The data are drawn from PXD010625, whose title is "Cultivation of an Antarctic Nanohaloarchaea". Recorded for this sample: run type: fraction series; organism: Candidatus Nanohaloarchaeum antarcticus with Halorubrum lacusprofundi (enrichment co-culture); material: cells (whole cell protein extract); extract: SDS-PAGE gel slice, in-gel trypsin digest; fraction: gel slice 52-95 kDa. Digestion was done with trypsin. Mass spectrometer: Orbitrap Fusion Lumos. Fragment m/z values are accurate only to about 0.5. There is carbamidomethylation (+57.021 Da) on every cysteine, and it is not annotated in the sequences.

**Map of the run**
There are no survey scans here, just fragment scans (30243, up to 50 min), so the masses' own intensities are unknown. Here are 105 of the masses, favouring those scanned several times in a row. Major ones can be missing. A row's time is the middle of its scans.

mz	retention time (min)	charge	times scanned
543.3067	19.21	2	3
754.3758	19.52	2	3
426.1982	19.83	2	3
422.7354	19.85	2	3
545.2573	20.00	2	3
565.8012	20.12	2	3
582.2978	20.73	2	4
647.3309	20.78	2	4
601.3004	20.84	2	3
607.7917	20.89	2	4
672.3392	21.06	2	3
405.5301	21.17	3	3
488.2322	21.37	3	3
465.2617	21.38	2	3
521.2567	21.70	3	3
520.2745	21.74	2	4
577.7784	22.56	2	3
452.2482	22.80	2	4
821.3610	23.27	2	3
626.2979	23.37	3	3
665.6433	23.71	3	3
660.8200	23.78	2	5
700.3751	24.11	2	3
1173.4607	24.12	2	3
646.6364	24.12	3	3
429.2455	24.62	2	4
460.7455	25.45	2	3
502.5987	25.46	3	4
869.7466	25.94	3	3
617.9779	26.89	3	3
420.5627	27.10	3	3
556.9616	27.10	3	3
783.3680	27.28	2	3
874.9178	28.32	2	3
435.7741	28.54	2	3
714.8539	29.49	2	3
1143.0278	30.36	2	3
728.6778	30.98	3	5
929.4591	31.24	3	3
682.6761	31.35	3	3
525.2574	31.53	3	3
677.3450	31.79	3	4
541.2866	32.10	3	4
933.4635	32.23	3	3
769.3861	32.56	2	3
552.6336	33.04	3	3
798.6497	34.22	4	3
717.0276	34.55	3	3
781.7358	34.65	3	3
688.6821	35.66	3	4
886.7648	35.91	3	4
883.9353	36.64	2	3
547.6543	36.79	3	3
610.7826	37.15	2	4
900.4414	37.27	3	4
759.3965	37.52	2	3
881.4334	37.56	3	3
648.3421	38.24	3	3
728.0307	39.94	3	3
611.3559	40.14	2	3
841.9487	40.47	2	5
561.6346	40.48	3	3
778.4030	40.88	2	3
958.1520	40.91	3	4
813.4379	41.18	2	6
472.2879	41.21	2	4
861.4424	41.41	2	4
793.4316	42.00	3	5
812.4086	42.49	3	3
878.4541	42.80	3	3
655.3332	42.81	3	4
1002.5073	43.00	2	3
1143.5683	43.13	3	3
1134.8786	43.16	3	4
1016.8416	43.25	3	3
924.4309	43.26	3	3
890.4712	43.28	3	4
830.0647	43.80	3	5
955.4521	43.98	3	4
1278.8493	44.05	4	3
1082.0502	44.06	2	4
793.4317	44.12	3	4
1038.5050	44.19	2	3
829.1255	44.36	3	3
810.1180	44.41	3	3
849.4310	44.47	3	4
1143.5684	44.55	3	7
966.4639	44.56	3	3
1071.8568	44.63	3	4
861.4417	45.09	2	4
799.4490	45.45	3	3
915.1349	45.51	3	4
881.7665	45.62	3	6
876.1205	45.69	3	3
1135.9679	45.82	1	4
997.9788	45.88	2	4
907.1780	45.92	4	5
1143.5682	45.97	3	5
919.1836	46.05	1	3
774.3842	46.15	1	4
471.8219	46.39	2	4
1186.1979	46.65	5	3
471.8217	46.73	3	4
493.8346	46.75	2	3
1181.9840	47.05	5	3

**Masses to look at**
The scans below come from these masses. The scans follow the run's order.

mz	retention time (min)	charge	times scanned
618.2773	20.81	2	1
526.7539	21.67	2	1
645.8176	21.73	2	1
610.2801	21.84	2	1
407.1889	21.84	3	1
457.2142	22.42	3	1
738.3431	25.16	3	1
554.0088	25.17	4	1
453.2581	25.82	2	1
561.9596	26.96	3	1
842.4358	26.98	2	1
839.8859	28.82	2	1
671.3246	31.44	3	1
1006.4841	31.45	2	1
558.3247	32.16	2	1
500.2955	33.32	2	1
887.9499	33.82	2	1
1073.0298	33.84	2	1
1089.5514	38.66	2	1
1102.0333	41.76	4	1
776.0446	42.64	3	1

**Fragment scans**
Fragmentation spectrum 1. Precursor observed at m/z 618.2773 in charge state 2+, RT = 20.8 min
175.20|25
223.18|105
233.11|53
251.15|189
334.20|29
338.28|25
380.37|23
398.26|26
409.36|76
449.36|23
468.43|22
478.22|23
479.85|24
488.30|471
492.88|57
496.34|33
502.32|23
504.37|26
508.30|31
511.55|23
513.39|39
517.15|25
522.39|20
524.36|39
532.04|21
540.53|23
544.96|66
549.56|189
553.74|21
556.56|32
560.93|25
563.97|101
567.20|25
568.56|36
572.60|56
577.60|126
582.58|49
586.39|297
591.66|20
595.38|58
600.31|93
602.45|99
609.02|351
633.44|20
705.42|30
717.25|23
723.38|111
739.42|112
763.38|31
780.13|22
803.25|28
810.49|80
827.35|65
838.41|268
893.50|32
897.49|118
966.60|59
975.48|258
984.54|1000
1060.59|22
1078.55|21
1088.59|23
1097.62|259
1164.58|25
Leading candidate: M(ox)IHDQADYAR (firm, 99%)
Explained peaks:
- y1, 175.20
- a2, 233.11
- b3, 398.26
- y3, 409.36
- y8++, 488.30
- b4, 513.39
- y4, 524.36
- y9++, 544.96
- y5, 595.38
- p-H2O++, 609.02
- y6-H2O, 705.42
- y6, 723.38
- b7, 827.35
- y7, 838.41
- y8, 975.48
- y9, 1088.59

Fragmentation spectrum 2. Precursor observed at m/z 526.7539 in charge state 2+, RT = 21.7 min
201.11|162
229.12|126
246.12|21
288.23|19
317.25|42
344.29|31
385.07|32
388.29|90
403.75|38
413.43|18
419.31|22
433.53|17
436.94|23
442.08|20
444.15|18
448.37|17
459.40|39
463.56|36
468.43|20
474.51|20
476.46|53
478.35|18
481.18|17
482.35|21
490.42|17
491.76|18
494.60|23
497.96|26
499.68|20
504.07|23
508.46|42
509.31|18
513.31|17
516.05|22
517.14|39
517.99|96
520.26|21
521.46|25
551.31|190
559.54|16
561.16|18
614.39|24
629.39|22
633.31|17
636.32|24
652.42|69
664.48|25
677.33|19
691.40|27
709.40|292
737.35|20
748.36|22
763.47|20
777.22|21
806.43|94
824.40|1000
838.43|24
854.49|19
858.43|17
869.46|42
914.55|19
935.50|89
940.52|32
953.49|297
Leading candidate: VEDGTYAAAR (firm, 99%)
Explained peaks:
- a2, 201.11
- b2, 229.12
- y2, 246.12
- y3, 317.25
- b3, 344.29
- y4, 388.29
- p-H2O++, 517.99
- y5, 551.31
- y6, 652.42
- y7-H2O, 691.40
- y7, 709.40
- y8-H2O, 806.43
- y8, 824.40
- y9-H2O, 935.50
- y9, 953.49

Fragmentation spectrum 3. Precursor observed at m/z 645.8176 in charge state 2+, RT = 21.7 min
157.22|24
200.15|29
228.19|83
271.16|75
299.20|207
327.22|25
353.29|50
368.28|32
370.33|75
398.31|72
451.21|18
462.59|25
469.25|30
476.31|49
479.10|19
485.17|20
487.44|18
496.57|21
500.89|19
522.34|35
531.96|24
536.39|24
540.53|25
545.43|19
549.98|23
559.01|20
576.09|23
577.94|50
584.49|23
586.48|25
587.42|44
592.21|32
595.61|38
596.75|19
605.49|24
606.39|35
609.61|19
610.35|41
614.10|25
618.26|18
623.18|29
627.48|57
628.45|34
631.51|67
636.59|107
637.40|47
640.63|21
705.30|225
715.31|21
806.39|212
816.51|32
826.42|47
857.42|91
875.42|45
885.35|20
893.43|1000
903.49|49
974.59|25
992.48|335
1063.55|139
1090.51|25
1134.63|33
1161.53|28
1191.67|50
Leading candidate: VGAAVSTGGDTEAR (firm, 99%)
Explained peaks:
- a3, 200.15
- b3, 228.19
- a4, 271.16
- b4, 299.20
- y7++, 353.29
- a5, 370.33
- b5, 398.31
- y4, 476.31
- b7, 586.48
- p-H2O++, 636.59
- y7, 705.30
- y8, 806.39
- y9-H2O, 875.42
- y9, 893.43
- y10, 992.48
- y11, 1063.55
- y12, 1134.63
- y13, 1191.67

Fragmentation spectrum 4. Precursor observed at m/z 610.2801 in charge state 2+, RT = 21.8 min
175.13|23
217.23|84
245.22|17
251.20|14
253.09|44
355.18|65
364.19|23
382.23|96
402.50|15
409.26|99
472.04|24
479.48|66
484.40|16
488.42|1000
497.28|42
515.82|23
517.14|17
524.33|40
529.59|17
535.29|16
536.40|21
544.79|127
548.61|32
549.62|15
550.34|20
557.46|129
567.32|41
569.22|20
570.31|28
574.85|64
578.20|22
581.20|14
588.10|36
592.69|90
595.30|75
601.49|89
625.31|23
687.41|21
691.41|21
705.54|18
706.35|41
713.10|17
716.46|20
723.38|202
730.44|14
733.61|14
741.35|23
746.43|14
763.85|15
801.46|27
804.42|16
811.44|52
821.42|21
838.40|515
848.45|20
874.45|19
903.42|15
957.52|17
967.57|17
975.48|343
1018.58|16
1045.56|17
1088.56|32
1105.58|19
Relative to scan 1, this peptide measures about 15.99 Da lighter. Shared peaks include that scan's y4, y5, y6, y7, y8, y8++, y9 and y9++. Moved by the same mass: that scan's b3 to 382.23, b4 to 497.28, b7 to 811.44.
Leading candidate: MIHDQADYAR (firm, 99%)
Explained peaks:
- y1, 175.13
- a2, 217.23
- b3-H2O, 364.19
- b3, 382.23
- y3, 409.26
- y8++, 488.42
- b4, 497.28
- y4, 524.33
- y9++, 544.79
- y5-NH3, 578.20
- y5, 595.30
- p-H2O++, 601.49
- b5, 625.31
- y6-NH3, 706.35
- y6, 723.38
- b7, 811.44
- y7-NH3, 821.42
- y7, 838.40
- y8, 975.48
- y9, 1088.56

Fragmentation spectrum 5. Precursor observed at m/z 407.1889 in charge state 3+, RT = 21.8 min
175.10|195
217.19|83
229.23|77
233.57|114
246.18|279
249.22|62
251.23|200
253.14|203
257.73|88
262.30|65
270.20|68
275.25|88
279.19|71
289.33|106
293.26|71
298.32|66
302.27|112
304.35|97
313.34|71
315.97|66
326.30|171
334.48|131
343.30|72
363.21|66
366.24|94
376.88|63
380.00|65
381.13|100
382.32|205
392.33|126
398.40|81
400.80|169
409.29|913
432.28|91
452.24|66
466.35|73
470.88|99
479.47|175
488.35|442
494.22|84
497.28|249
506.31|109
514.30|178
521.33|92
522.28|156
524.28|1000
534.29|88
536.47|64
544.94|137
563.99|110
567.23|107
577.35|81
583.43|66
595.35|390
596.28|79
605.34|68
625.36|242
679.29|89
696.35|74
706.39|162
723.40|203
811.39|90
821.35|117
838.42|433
The same neutral mass as scan 4, in a different charge state and at about the same time. Recurring here: scan 4's y1, y3, y4, y5, y6, y7, y8++ and y9++.
Leading candidate: MIHDQADYAR (firm, 99%)
Explained peaks:
- y1, 175.10
- a2, 217.19
- y2-NH3, 229.23
- y2, 246.18
- b4++, 249.22
- y5++, 298.32
- b5-H2O++, 304.35
- b5++, 313.34
- b3, 382.32
- y3, 409.29
- y8++, 488.35
- b4, 497.28
- y4-H2O, 506.31
- b9-H2O++, 514.30
- y4, 524.28
- y9++, 544.94
- y5, 595.35
- y5 M+1, 596.28
- b5, 625.36
- b6, 696.35
- y6-NH3, 706.39
- y6, 723.40
- b7, 811.39
- y7, 838.42

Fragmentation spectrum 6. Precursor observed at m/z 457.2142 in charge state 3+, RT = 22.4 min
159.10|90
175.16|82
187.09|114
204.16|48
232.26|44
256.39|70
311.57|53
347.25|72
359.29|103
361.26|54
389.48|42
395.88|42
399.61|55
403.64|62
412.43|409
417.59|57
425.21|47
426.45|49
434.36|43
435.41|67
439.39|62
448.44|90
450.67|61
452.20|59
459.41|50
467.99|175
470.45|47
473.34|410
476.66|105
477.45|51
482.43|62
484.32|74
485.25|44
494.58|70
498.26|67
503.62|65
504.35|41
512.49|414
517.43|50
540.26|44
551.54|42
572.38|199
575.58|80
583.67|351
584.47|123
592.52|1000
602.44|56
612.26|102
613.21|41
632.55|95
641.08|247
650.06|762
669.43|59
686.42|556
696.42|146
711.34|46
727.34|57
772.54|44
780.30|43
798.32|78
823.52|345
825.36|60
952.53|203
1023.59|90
Leading candidate: ADCAEHNVNALR (firm, 99%)
Explained peaks:
- a2, 159.10
- y1, 175.16
- b2, 187.09
- b3, 347.25
- y3, 359.29
- y7++, 412.43
- y8-H2O++, 467.99
- y4, 473.34
- y8++, 476.66
- y9++, 512.49
- y5, 572.38
- y10++, 592.52
- y11-H2O++, 641.08
- y11++, 650.06
- y6-NH3, 669.43
- y6, 686.42
- b7-H2O, 780.30
- b7, 798.32
- y7, 823.52
- y8, 952.53
- y9, 1023.59

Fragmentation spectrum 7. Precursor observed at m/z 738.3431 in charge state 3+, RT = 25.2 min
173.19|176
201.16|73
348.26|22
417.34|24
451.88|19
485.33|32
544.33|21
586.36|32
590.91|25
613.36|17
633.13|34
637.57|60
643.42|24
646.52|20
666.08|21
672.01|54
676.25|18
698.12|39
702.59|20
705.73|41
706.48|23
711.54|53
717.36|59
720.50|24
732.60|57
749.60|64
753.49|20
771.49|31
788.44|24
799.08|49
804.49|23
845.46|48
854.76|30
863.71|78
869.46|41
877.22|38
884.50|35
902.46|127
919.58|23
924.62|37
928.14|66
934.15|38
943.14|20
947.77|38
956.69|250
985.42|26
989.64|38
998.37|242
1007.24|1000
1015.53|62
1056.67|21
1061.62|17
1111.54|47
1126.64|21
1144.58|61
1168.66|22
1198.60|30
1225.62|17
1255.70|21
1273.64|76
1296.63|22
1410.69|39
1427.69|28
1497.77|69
Leading candidate: TVTGEEVSHEELGGAM(ox)THANK (good, 90%); or TVTGEEVSHEELGGAMTH(ox)ANK (speculative, 5%)
Same sequence; the site is what is uncertain.
Explained peaks, assuming the first:
- a2, 173.19
- b2, 201.16
- y12++, 637.57
- y6, 717.36
- y14++, 749.60
- y7, 788.44
- y15++, 799.08
- y8, 845.46
- y9-H2O, 884.50
- y9, 902.46
- y17++, 928.14
- y18++, 956.69
- y19++, 1007.24
- y10, 1015.53
- y20++, 1056.67
- y11, 1144.58
- b11, 1198.60
- y12, 1273.64
- y13, 1410.69
- y14, 1497.77

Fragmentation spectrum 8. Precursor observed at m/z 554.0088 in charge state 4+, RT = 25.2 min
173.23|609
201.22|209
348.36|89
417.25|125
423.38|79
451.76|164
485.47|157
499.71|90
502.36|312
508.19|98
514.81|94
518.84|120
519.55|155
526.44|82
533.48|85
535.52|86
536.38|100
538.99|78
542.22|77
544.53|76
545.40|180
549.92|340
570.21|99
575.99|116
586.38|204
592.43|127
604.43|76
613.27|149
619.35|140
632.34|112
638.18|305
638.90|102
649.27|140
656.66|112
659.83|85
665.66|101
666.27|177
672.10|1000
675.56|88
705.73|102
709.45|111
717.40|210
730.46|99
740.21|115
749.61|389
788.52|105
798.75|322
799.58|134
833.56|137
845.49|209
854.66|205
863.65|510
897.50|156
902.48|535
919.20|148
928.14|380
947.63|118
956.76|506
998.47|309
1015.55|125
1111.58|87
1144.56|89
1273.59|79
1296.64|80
Same neutral mass as scan 7, at another charge and at about the same time. The peaks in common include that scan's y9, y10, y11, y12, y14++, y15++, y17++ and y18++.
Leading candidate: TVTGEEVSHEELGGAM(ox)THANK (firm, 98%)
Explained peaks:
- a2, 173.23
- b2, 201.22
- y8++, 423.38
- y9++, 451.76
- y10++, 508.19
- b10-H2O++, 526.44
- b10++, 535.52
- p-H2O++++, 549.92
- y5 or y16-H2O+++, 570.21
- y17+++, 619.35
- y18+++, 638.18
- b12++, 656.66
- y19+++, 672.10
- y13++, 705.73
- y6, 717.40
- y14++, 749.61
- y7, 788.52
- y15++, 798.75
- y8, 845.49
- y16-H2O++, 854.66
- y16++, 863.65
- y9, 902.48
- y17-H2O++, 919.20
- y17++, 928.14
- y18-H2O++, 947.63
- y18++, 956.76
- y10, 1015.55
- y11, 1144.56
- y12, 1273.59

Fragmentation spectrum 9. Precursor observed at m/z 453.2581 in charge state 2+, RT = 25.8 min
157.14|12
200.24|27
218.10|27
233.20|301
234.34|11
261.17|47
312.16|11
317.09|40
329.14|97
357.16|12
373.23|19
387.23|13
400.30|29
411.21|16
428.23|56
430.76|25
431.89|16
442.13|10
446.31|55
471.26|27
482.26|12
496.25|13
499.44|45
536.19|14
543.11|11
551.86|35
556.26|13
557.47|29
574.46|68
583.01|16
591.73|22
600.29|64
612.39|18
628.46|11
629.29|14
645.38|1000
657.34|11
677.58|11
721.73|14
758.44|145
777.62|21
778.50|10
Leading candidate: FIAQEVAK (firm, 99%)
Explained peaks:
- y2-H2O, 200.24
- y2, 218.10
- a2, 233.20
- b2, 261.17
- y3, 317.09
- y4-H2O, 428.23
- y4, 446.31
- y5, 574.46
- y6, 645.38
- y7, 758.44

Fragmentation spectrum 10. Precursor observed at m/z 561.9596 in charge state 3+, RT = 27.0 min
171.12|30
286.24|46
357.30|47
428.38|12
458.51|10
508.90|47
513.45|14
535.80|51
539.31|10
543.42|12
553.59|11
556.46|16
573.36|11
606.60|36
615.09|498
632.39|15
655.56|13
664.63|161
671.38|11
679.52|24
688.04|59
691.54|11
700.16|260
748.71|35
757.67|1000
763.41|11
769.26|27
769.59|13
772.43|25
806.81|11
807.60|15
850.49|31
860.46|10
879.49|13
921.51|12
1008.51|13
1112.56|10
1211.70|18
Leading candidate: AVDAVPDRVETENLR (firm, 99%)
Explained peaks:
- b2, 171.12
- b3, 286.24
- b4, 357.30
- y8++, 508.90
- y10++, 615.09
- y11++, 664.63
- y12++, 700.16
- y13-H2O++, 748.71
- y13++, 757.67
- y7, 860.46

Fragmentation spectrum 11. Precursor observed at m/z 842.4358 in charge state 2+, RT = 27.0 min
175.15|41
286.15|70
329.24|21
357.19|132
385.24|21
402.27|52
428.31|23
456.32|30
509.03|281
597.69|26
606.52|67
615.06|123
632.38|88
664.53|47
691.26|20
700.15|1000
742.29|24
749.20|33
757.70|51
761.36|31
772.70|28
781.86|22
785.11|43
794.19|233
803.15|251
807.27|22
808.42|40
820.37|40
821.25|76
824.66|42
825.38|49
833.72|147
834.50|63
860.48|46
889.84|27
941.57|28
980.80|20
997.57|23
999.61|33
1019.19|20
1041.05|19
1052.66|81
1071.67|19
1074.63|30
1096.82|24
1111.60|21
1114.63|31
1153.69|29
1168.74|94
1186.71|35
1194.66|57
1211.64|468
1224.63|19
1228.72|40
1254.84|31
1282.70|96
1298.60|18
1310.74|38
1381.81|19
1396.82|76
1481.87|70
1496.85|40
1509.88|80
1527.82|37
Same neutral mass as scan 10, in a different charge state and at about the same time. The peaks in common include that scan's b3, b4, y7, y8++, y10++, y11++ and y12++.
Leading candidate: AVDAVPDRVETENLR (firm, 99%)
Explained peaks:
- y1, 175.15
- b3, 286.15
- a4, 329.24
- b4, 357.19
- y3-NH3, 385.24
- y3, 402.27
- a5, 428.31
- b5, 456.32
- y8++, 509.03
- y10++, 615.06
- y5, 632.38
- y11++, 664.53
- y12++, 700.15
- y6, 761.36
- p-H2O++, 833.72
- y7, 860.48
- y8-NH3, 999.61
- b10, 1052.66
- y9-NH3, 1114.63
- b11, 1153.69
- y10-NH3, 1211.64
- y10, 1228.72
- b12, 1282.70
- y11-NH3, 1310.74
- y12-NH3, 1381.81
- b13, 1396.82
- a14, 1481.87
- y13-NH3, 1496.85
- b14, 1509.88

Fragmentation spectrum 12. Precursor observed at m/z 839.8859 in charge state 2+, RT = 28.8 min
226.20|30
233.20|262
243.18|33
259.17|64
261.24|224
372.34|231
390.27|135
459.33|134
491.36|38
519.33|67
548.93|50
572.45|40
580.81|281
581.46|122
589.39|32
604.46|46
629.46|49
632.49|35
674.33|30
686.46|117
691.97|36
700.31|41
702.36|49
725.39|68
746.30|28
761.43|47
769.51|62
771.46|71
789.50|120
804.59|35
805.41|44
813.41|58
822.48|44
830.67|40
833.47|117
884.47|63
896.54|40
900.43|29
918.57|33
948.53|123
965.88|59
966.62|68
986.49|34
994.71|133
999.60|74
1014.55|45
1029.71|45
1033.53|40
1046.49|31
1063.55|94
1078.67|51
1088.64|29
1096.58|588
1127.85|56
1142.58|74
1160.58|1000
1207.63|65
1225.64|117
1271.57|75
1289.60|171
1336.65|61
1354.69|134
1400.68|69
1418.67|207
Leading candidate: FLEEPDDM(ox)GGLSPQK (firm, 99%)
Explained peaks:
- a2, 233.20
- b2-H2O, 243.18
- b2, 261.24
- y3 or b3-H2O, 372.34
- b3, 390.27
- y4, 459.33
- a4, 491.36
- b4, 519.33
- y5, 572.45
- y11++, 580.81
- y6, 629.46
- y7, 686.46
- y8, 833.47
- y9, 948.53
- y10-NH3, 1046.49
- y10, 1063.55
- y11-H2O, 1142.58
- y11, 1160.58
- y12-H2O, 1271.57
- y12, 1289.60
- y13-H2O, 1400.68
- y13, 1418.67

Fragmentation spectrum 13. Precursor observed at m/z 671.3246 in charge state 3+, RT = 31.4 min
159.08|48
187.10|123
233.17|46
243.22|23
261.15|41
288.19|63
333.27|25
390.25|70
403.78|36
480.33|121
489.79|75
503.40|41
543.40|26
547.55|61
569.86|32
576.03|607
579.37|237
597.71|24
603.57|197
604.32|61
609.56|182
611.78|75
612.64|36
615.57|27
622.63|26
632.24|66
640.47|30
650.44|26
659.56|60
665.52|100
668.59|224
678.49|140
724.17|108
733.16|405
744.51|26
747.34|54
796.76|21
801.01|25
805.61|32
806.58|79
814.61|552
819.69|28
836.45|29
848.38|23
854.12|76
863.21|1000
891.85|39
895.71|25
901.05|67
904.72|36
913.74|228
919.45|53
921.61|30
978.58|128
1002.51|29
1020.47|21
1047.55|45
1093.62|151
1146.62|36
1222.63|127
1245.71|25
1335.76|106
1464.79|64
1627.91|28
Leading candidate: GETPYELEDGDKVVFSAR (firm, 99%)
Explained peaks:
- a2, 159.08
- b2, 187.10
- b3, 288.19
- y3, 333.27
- y7++, 403.78
- y4, 480.33
- y9++, 489.79
- y10++, 547.55
- y15+++, 576.03
- y5, 579.37
- y16+++, 609.56
- y11++, 611.78
- p-H2O+++, 665.52
- y12++, 668.59
- y6, 678.49
- y13-H2O++, 724.17
- y13++, 733.16
- y7, 806.58
- y14++, 814.61
- y15-H2O++, 854.12
- y15++, 863.21
- y16++, 913.74
- y8, 921.61
- y9, 978.58
- y10, 1093.62
- y11, 1222.63
- y12, 1335.76
- y13, 1464.79
- y14, 1627.91

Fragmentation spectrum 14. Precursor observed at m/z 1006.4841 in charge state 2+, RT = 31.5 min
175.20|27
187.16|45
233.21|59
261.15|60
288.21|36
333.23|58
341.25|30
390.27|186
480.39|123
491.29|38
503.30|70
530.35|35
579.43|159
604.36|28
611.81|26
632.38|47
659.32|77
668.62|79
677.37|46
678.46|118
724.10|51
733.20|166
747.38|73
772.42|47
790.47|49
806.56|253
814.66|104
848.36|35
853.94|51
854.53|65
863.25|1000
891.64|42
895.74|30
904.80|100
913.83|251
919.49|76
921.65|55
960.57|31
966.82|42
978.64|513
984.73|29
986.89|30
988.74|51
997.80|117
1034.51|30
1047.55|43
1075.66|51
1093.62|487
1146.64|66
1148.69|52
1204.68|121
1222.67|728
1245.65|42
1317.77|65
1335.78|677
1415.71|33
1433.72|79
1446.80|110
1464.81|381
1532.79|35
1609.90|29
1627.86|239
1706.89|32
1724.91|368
Same neutral mass as scan 13, at another charge and at about the same time. Recurring here: that scan's y12, y12++, y13, y13++, y14, y14++, y15++ and y16++.
Leading candidate: GETPYELEDGDKVVFSAR (firm, 99%)
Explained peaks:
- y1, 175.20
- b2, 187.16
- b3, 288.21
- y3, 333.23
- y4, 480.39
- b5-H2O, 530.35
- y5, 579.43
- y11++, 611.81
- b6-H2O, 659.32
- y12++, 668.62
- b6, 677.37
- y6, 678.46
- y13++, 733.20
- b7-H2O, 772.42
- b7, 790.47
- y7, 806.56
- y14++, 814.66
- y15++, 863.25
- y16-H2O++, 904.80
- y16++, 913.83
- b8, 919.49
- y8, 921.65
- y9-H2O, 960.57
- y9, 978.64
- p-H2O++, 997.80
- b9, 1034.51
- y10-H2O, 1075.66
- y10, 1093.62
- y11-H2O, 1204.68
- y11, 1222.67
- y12-H2O, 1317.77
- y12, 1335.78
- b13-H2O, 1415.71
- b13, 1433.72
- y13-H2O, 1446.80
- y13, 1464.81
- b14, 1532.79
- y14-H2O, 1609.90
- y14, 1627.86
- y15-H2O, 1706.89
- y15, 1724.91

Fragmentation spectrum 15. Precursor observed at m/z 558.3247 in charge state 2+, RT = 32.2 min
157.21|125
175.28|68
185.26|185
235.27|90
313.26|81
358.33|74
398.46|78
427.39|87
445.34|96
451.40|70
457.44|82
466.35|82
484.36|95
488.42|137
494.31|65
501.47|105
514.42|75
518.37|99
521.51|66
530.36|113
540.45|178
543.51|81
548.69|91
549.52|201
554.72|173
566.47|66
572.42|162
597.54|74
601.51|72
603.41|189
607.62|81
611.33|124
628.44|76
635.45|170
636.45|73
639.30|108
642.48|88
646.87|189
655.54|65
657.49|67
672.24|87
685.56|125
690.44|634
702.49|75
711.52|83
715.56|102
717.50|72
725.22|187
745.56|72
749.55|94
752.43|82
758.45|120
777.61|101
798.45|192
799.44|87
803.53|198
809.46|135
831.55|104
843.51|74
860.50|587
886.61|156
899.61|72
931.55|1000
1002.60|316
Leading candidate: LAAGLSDSLIR (firm, 99%)
Explained peaks:
- a2 or y1-H2O, 157.21
- y1, 175.28
- b2, 185.26
- b4, 313.26
- y9++, 466.35
- y4, 488.42
- p-H2O++, 549.52
- y5, 603.41
- b7, 628.44
- y6, 690.44
- b8, 715.56
- y7, 803.53
- y8-NH3, 843.51
- y8, 860.50
- y9, 931.55
- y10, 1002.60

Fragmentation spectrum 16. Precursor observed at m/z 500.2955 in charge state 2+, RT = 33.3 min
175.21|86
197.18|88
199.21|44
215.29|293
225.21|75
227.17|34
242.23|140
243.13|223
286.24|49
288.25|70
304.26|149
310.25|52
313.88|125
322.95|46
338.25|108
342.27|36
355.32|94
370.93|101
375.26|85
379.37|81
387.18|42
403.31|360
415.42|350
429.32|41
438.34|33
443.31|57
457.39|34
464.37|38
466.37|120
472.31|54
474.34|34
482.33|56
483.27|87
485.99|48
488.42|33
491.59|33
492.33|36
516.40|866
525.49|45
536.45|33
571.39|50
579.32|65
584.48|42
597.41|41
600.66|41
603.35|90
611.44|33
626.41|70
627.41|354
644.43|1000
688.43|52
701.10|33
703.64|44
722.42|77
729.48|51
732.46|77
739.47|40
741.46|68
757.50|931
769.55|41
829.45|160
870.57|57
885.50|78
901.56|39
Leading candidate: ELLQLVER (firm, 98%)
Explained peaks:
- y1, 175.21
- a2, 215.29
- b2-H2O, 225.21
- b2, 243.13
- y2-H2O, 286.24
- y2, 304.26
- y5-H2O++, 313.88
- b3-H2O, 338.25
- y6++, 379.37
- y3, 403.31
- b4-H2O, 466.37
- y4, 516.40
- b5-H2O, 579.32
- b5, 597.41
- y5-H2O, 626.41
- y5-NH3, 627.41
- y5, 644.43
- y6-H2O, 739.47
- y6, 757.50
- y7, 870.57

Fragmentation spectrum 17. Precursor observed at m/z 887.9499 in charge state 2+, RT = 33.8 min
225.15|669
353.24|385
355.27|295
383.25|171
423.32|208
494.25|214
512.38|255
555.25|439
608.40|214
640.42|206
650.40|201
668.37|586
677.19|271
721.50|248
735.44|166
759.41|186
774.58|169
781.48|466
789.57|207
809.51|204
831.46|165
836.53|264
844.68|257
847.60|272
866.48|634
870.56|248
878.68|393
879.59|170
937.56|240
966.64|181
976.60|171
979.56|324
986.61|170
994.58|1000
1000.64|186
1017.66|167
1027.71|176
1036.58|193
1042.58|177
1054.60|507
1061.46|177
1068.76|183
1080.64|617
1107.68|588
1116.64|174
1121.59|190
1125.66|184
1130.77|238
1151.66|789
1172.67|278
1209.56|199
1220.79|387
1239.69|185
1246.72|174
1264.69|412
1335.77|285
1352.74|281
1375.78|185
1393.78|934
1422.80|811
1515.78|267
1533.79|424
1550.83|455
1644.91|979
Leading candidate: SHQSDLIGTDINAYLK (firm, 99%)
Explained peaks:
- b2, 225.15
- b3, 353.24
- y3, 423.32
- y4, 494.25
- b5, 555.25
- y5, 608.40
- a6, 640.42
- b6-H2O, 650.40
- b6, 668.37
- y6, 721.50
- b7, 781.48
- y7, 836.53
- y15++, 844.68
- p-H2O++, 878.68
- y8, 937.56
- y9-H2O, 976.60
- y9, 994.58
- b10-H2O, 1036.58
- b10, 1054.60
- y10, 1107.68
- y11, 1220.79
- b12-NH3, 1264.69
- y12, 1335.77
- b13, 1352.74
- y13, 1422.80
- b14, 1515.78
- y14, 1550.83

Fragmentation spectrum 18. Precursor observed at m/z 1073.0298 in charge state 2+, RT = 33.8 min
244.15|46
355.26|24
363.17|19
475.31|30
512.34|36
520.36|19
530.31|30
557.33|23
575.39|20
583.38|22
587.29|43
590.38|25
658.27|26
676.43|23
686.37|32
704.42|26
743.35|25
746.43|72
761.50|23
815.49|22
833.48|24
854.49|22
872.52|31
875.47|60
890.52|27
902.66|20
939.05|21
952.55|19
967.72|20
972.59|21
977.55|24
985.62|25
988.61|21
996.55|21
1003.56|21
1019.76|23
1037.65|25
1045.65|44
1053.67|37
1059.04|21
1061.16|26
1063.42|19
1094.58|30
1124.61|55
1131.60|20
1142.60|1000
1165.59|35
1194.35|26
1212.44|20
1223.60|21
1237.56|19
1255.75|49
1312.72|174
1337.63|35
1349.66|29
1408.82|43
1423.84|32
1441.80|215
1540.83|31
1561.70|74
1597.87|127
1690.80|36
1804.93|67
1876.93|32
Leading candidate: ELASM(ox)GVEGIPGIEGVDRQTA (firm, 99%)
Explained peaks:
- y4, 475.31
- a5, 520.36
- b5-H2O, 530.31
- b6-H2O, 587.29
- y5, 590.38
- a7, 676.43
- b7-H2O, 686.37
- b7, 704.42
- y7, 746.43
- b8-H2O, 815.49
- b8, 833.48
- b9-H2O, 872.52
- y8, 875.47
- b9, 890.52
- b10-H2O, 985.62
- y9, 988.61
- b10, 1003.56
- y10, 1045.65
- y11-H2O, 1124.61
- y11, 1142.60
- y12, 1255.75
- y13, 1312.72
- y14-H2O, 1423.84
- y14, 1441.80
- y15, 1540.83
- y16, 1597.87

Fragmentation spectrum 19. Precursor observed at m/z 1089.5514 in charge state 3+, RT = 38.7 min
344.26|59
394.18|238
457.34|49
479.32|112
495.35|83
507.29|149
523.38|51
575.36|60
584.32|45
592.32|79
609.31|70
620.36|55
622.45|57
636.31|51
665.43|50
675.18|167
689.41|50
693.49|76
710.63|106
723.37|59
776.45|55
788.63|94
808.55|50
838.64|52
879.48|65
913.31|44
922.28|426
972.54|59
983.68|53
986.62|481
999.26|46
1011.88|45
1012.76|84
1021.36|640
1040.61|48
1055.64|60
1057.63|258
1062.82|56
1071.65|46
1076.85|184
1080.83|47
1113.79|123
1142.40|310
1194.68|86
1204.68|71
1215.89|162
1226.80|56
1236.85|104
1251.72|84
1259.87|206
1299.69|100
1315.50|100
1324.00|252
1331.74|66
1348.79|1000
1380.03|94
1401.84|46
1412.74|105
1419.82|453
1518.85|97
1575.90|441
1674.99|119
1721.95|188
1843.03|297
Leading candidate: YDDLIESFGGQPTPAVGVAPGHAPLSLLCQR isolated at M+1 (firm, 99%)
Explained peaks:
- b3, 394.18
- a4, 479.32
- b4, 507.29
- a5, 592.32
- b5, 620.36
- y12++ or y20-H2O+++, 675.18
- y5, 689.41
- y13++, 710.63
- y6, 776.45
- y15++, 788.63
- y18++, 922.28
- y19++, 972.54
- b8, 983.68
- y8, 986.62
- b20-H2O++, 999.26
- y20++, 1021.36
- y9, 1057.63
- y22++, 1113.79
- y23++, 1142.40
- y10, 1194.68
- y24++, 1215.89
- b25-H2O++, 1236.85
- y11, 1251.72
- y26++, 1324.00
- y12-NH3, 1331.74
- y12, 1348.79
- y27++, 1380.03
- y13-H2O, 1401.84
- y13, 1419.82
- y14, 1518.85
- y15, 1575.90
- y16, 1674.99
- y18, 1843.03

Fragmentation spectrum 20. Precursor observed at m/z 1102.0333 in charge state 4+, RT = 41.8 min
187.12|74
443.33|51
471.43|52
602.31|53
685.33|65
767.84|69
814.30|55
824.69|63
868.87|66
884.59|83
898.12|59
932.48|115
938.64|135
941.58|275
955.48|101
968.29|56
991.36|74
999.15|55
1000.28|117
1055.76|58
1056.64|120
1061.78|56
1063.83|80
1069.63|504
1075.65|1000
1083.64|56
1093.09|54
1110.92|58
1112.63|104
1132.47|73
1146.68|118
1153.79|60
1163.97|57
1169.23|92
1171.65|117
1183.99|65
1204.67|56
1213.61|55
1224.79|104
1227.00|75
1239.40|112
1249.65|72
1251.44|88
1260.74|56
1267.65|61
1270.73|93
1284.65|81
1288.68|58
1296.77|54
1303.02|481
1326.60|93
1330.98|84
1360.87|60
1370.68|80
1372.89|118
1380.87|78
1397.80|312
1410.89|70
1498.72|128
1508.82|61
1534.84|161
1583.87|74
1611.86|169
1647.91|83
Leading candidate: TLAEELAELEDRGALPDDDEIEADFLYTVDDPKQAEGAIK (good, 90%)
Explained peaks:
- a2, 187.12
- y9++, 471.43
- y15++, 824.69
- y16++, 898.12
- y25+++, 932.48
- y9, 941.58
- y17++, 955.48
- y19++, 1055.76
- y10, 1056.64
- y11, 1171.65
- y12, 1270.73
- y36+++, 1330.98
- y25++, 1397.80
- b14, 1498.72
- b27-H2O++, 1508.82
- y14, 1534.84
- a15, 1583.87
- b15, 1611.86
- y15, 1647.91

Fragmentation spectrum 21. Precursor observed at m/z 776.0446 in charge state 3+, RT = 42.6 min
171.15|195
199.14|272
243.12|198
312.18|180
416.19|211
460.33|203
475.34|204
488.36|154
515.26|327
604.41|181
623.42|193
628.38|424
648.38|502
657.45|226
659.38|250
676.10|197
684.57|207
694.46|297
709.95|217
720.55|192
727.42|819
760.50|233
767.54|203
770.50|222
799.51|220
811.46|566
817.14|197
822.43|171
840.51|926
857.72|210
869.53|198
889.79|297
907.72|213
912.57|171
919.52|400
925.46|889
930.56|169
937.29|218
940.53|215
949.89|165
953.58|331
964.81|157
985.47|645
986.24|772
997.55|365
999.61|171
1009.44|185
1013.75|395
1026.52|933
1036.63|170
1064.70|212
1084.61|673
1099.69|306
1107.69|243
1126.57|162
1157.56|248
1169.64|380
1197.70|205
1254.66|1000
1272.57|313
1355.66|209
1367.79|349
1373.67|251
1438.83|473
Leading candidate: DYHVLVILTDMTNYCEALR (firm, 99%)
Explained peaks:
- b3, 416.19
- y4, 488.36
- b4, 515.26
- b5, 628.38
- y5, 648.38
- b6, 727.42
- y6, 811.46
- b7-H2O, 822.43
- b7, 840.51
- y7, 925.46
- b8, 953.58
- y8-NH3, 1009.44
- y8, 1026.52
- b9-H2O, 1036.63
- y9, 1157.56
- b10, 1169.64
- y10, 1272.57
- y11-H2O, 1355.66
- y11, 1373.67

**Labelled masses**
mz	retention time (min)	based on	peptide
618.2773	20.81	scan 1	M(ox)IHDQADYAR
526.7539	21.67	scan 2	VEDGTYAAAR
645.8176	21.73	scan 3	VGAAVSTGGDTEAR
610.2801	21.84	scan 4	MIHDQADYAR
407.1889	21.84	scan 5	MIHDQADYAR
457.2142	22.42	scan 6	ADCAEHNVNALR
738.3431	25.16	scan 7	TVTGEEVSHEELGGAM(ox)THANK (site uncertain)
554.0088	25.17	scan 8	TVTGEEVSHEELGGAM(ox)THANK
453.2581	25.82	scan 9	FIAQEVAK
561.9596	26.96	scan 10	AVDAVPDRVETENLR
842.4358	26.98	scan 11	AVDAVPDRVETENLR
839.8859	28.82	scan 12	FLEEPDDM(ox)GGLSPQK
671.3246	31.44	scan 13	GETPYELEDGDKVVFSAR
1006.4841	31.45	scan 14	GETPYELEDGDKVVFSAR
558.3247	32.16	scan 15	LAAGLSDSLIR
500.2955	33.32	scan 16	ELLQLVER
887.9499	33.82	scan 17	SHQSDLIGTDINAYLK
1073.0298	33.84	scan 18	ELASM(ox)GVEGIPGIEGVDRQTA
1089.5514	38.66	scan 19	YDDLIESFGGQPTPAVGVAPGHAPLSLLCQR isolated at M+1
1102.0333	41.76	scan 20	TLAEELAELEDRGALPDDDEIEADFLYTVDDPKQAEGAIK
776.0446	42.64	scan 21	DYHVLVILTDMTNYCEALR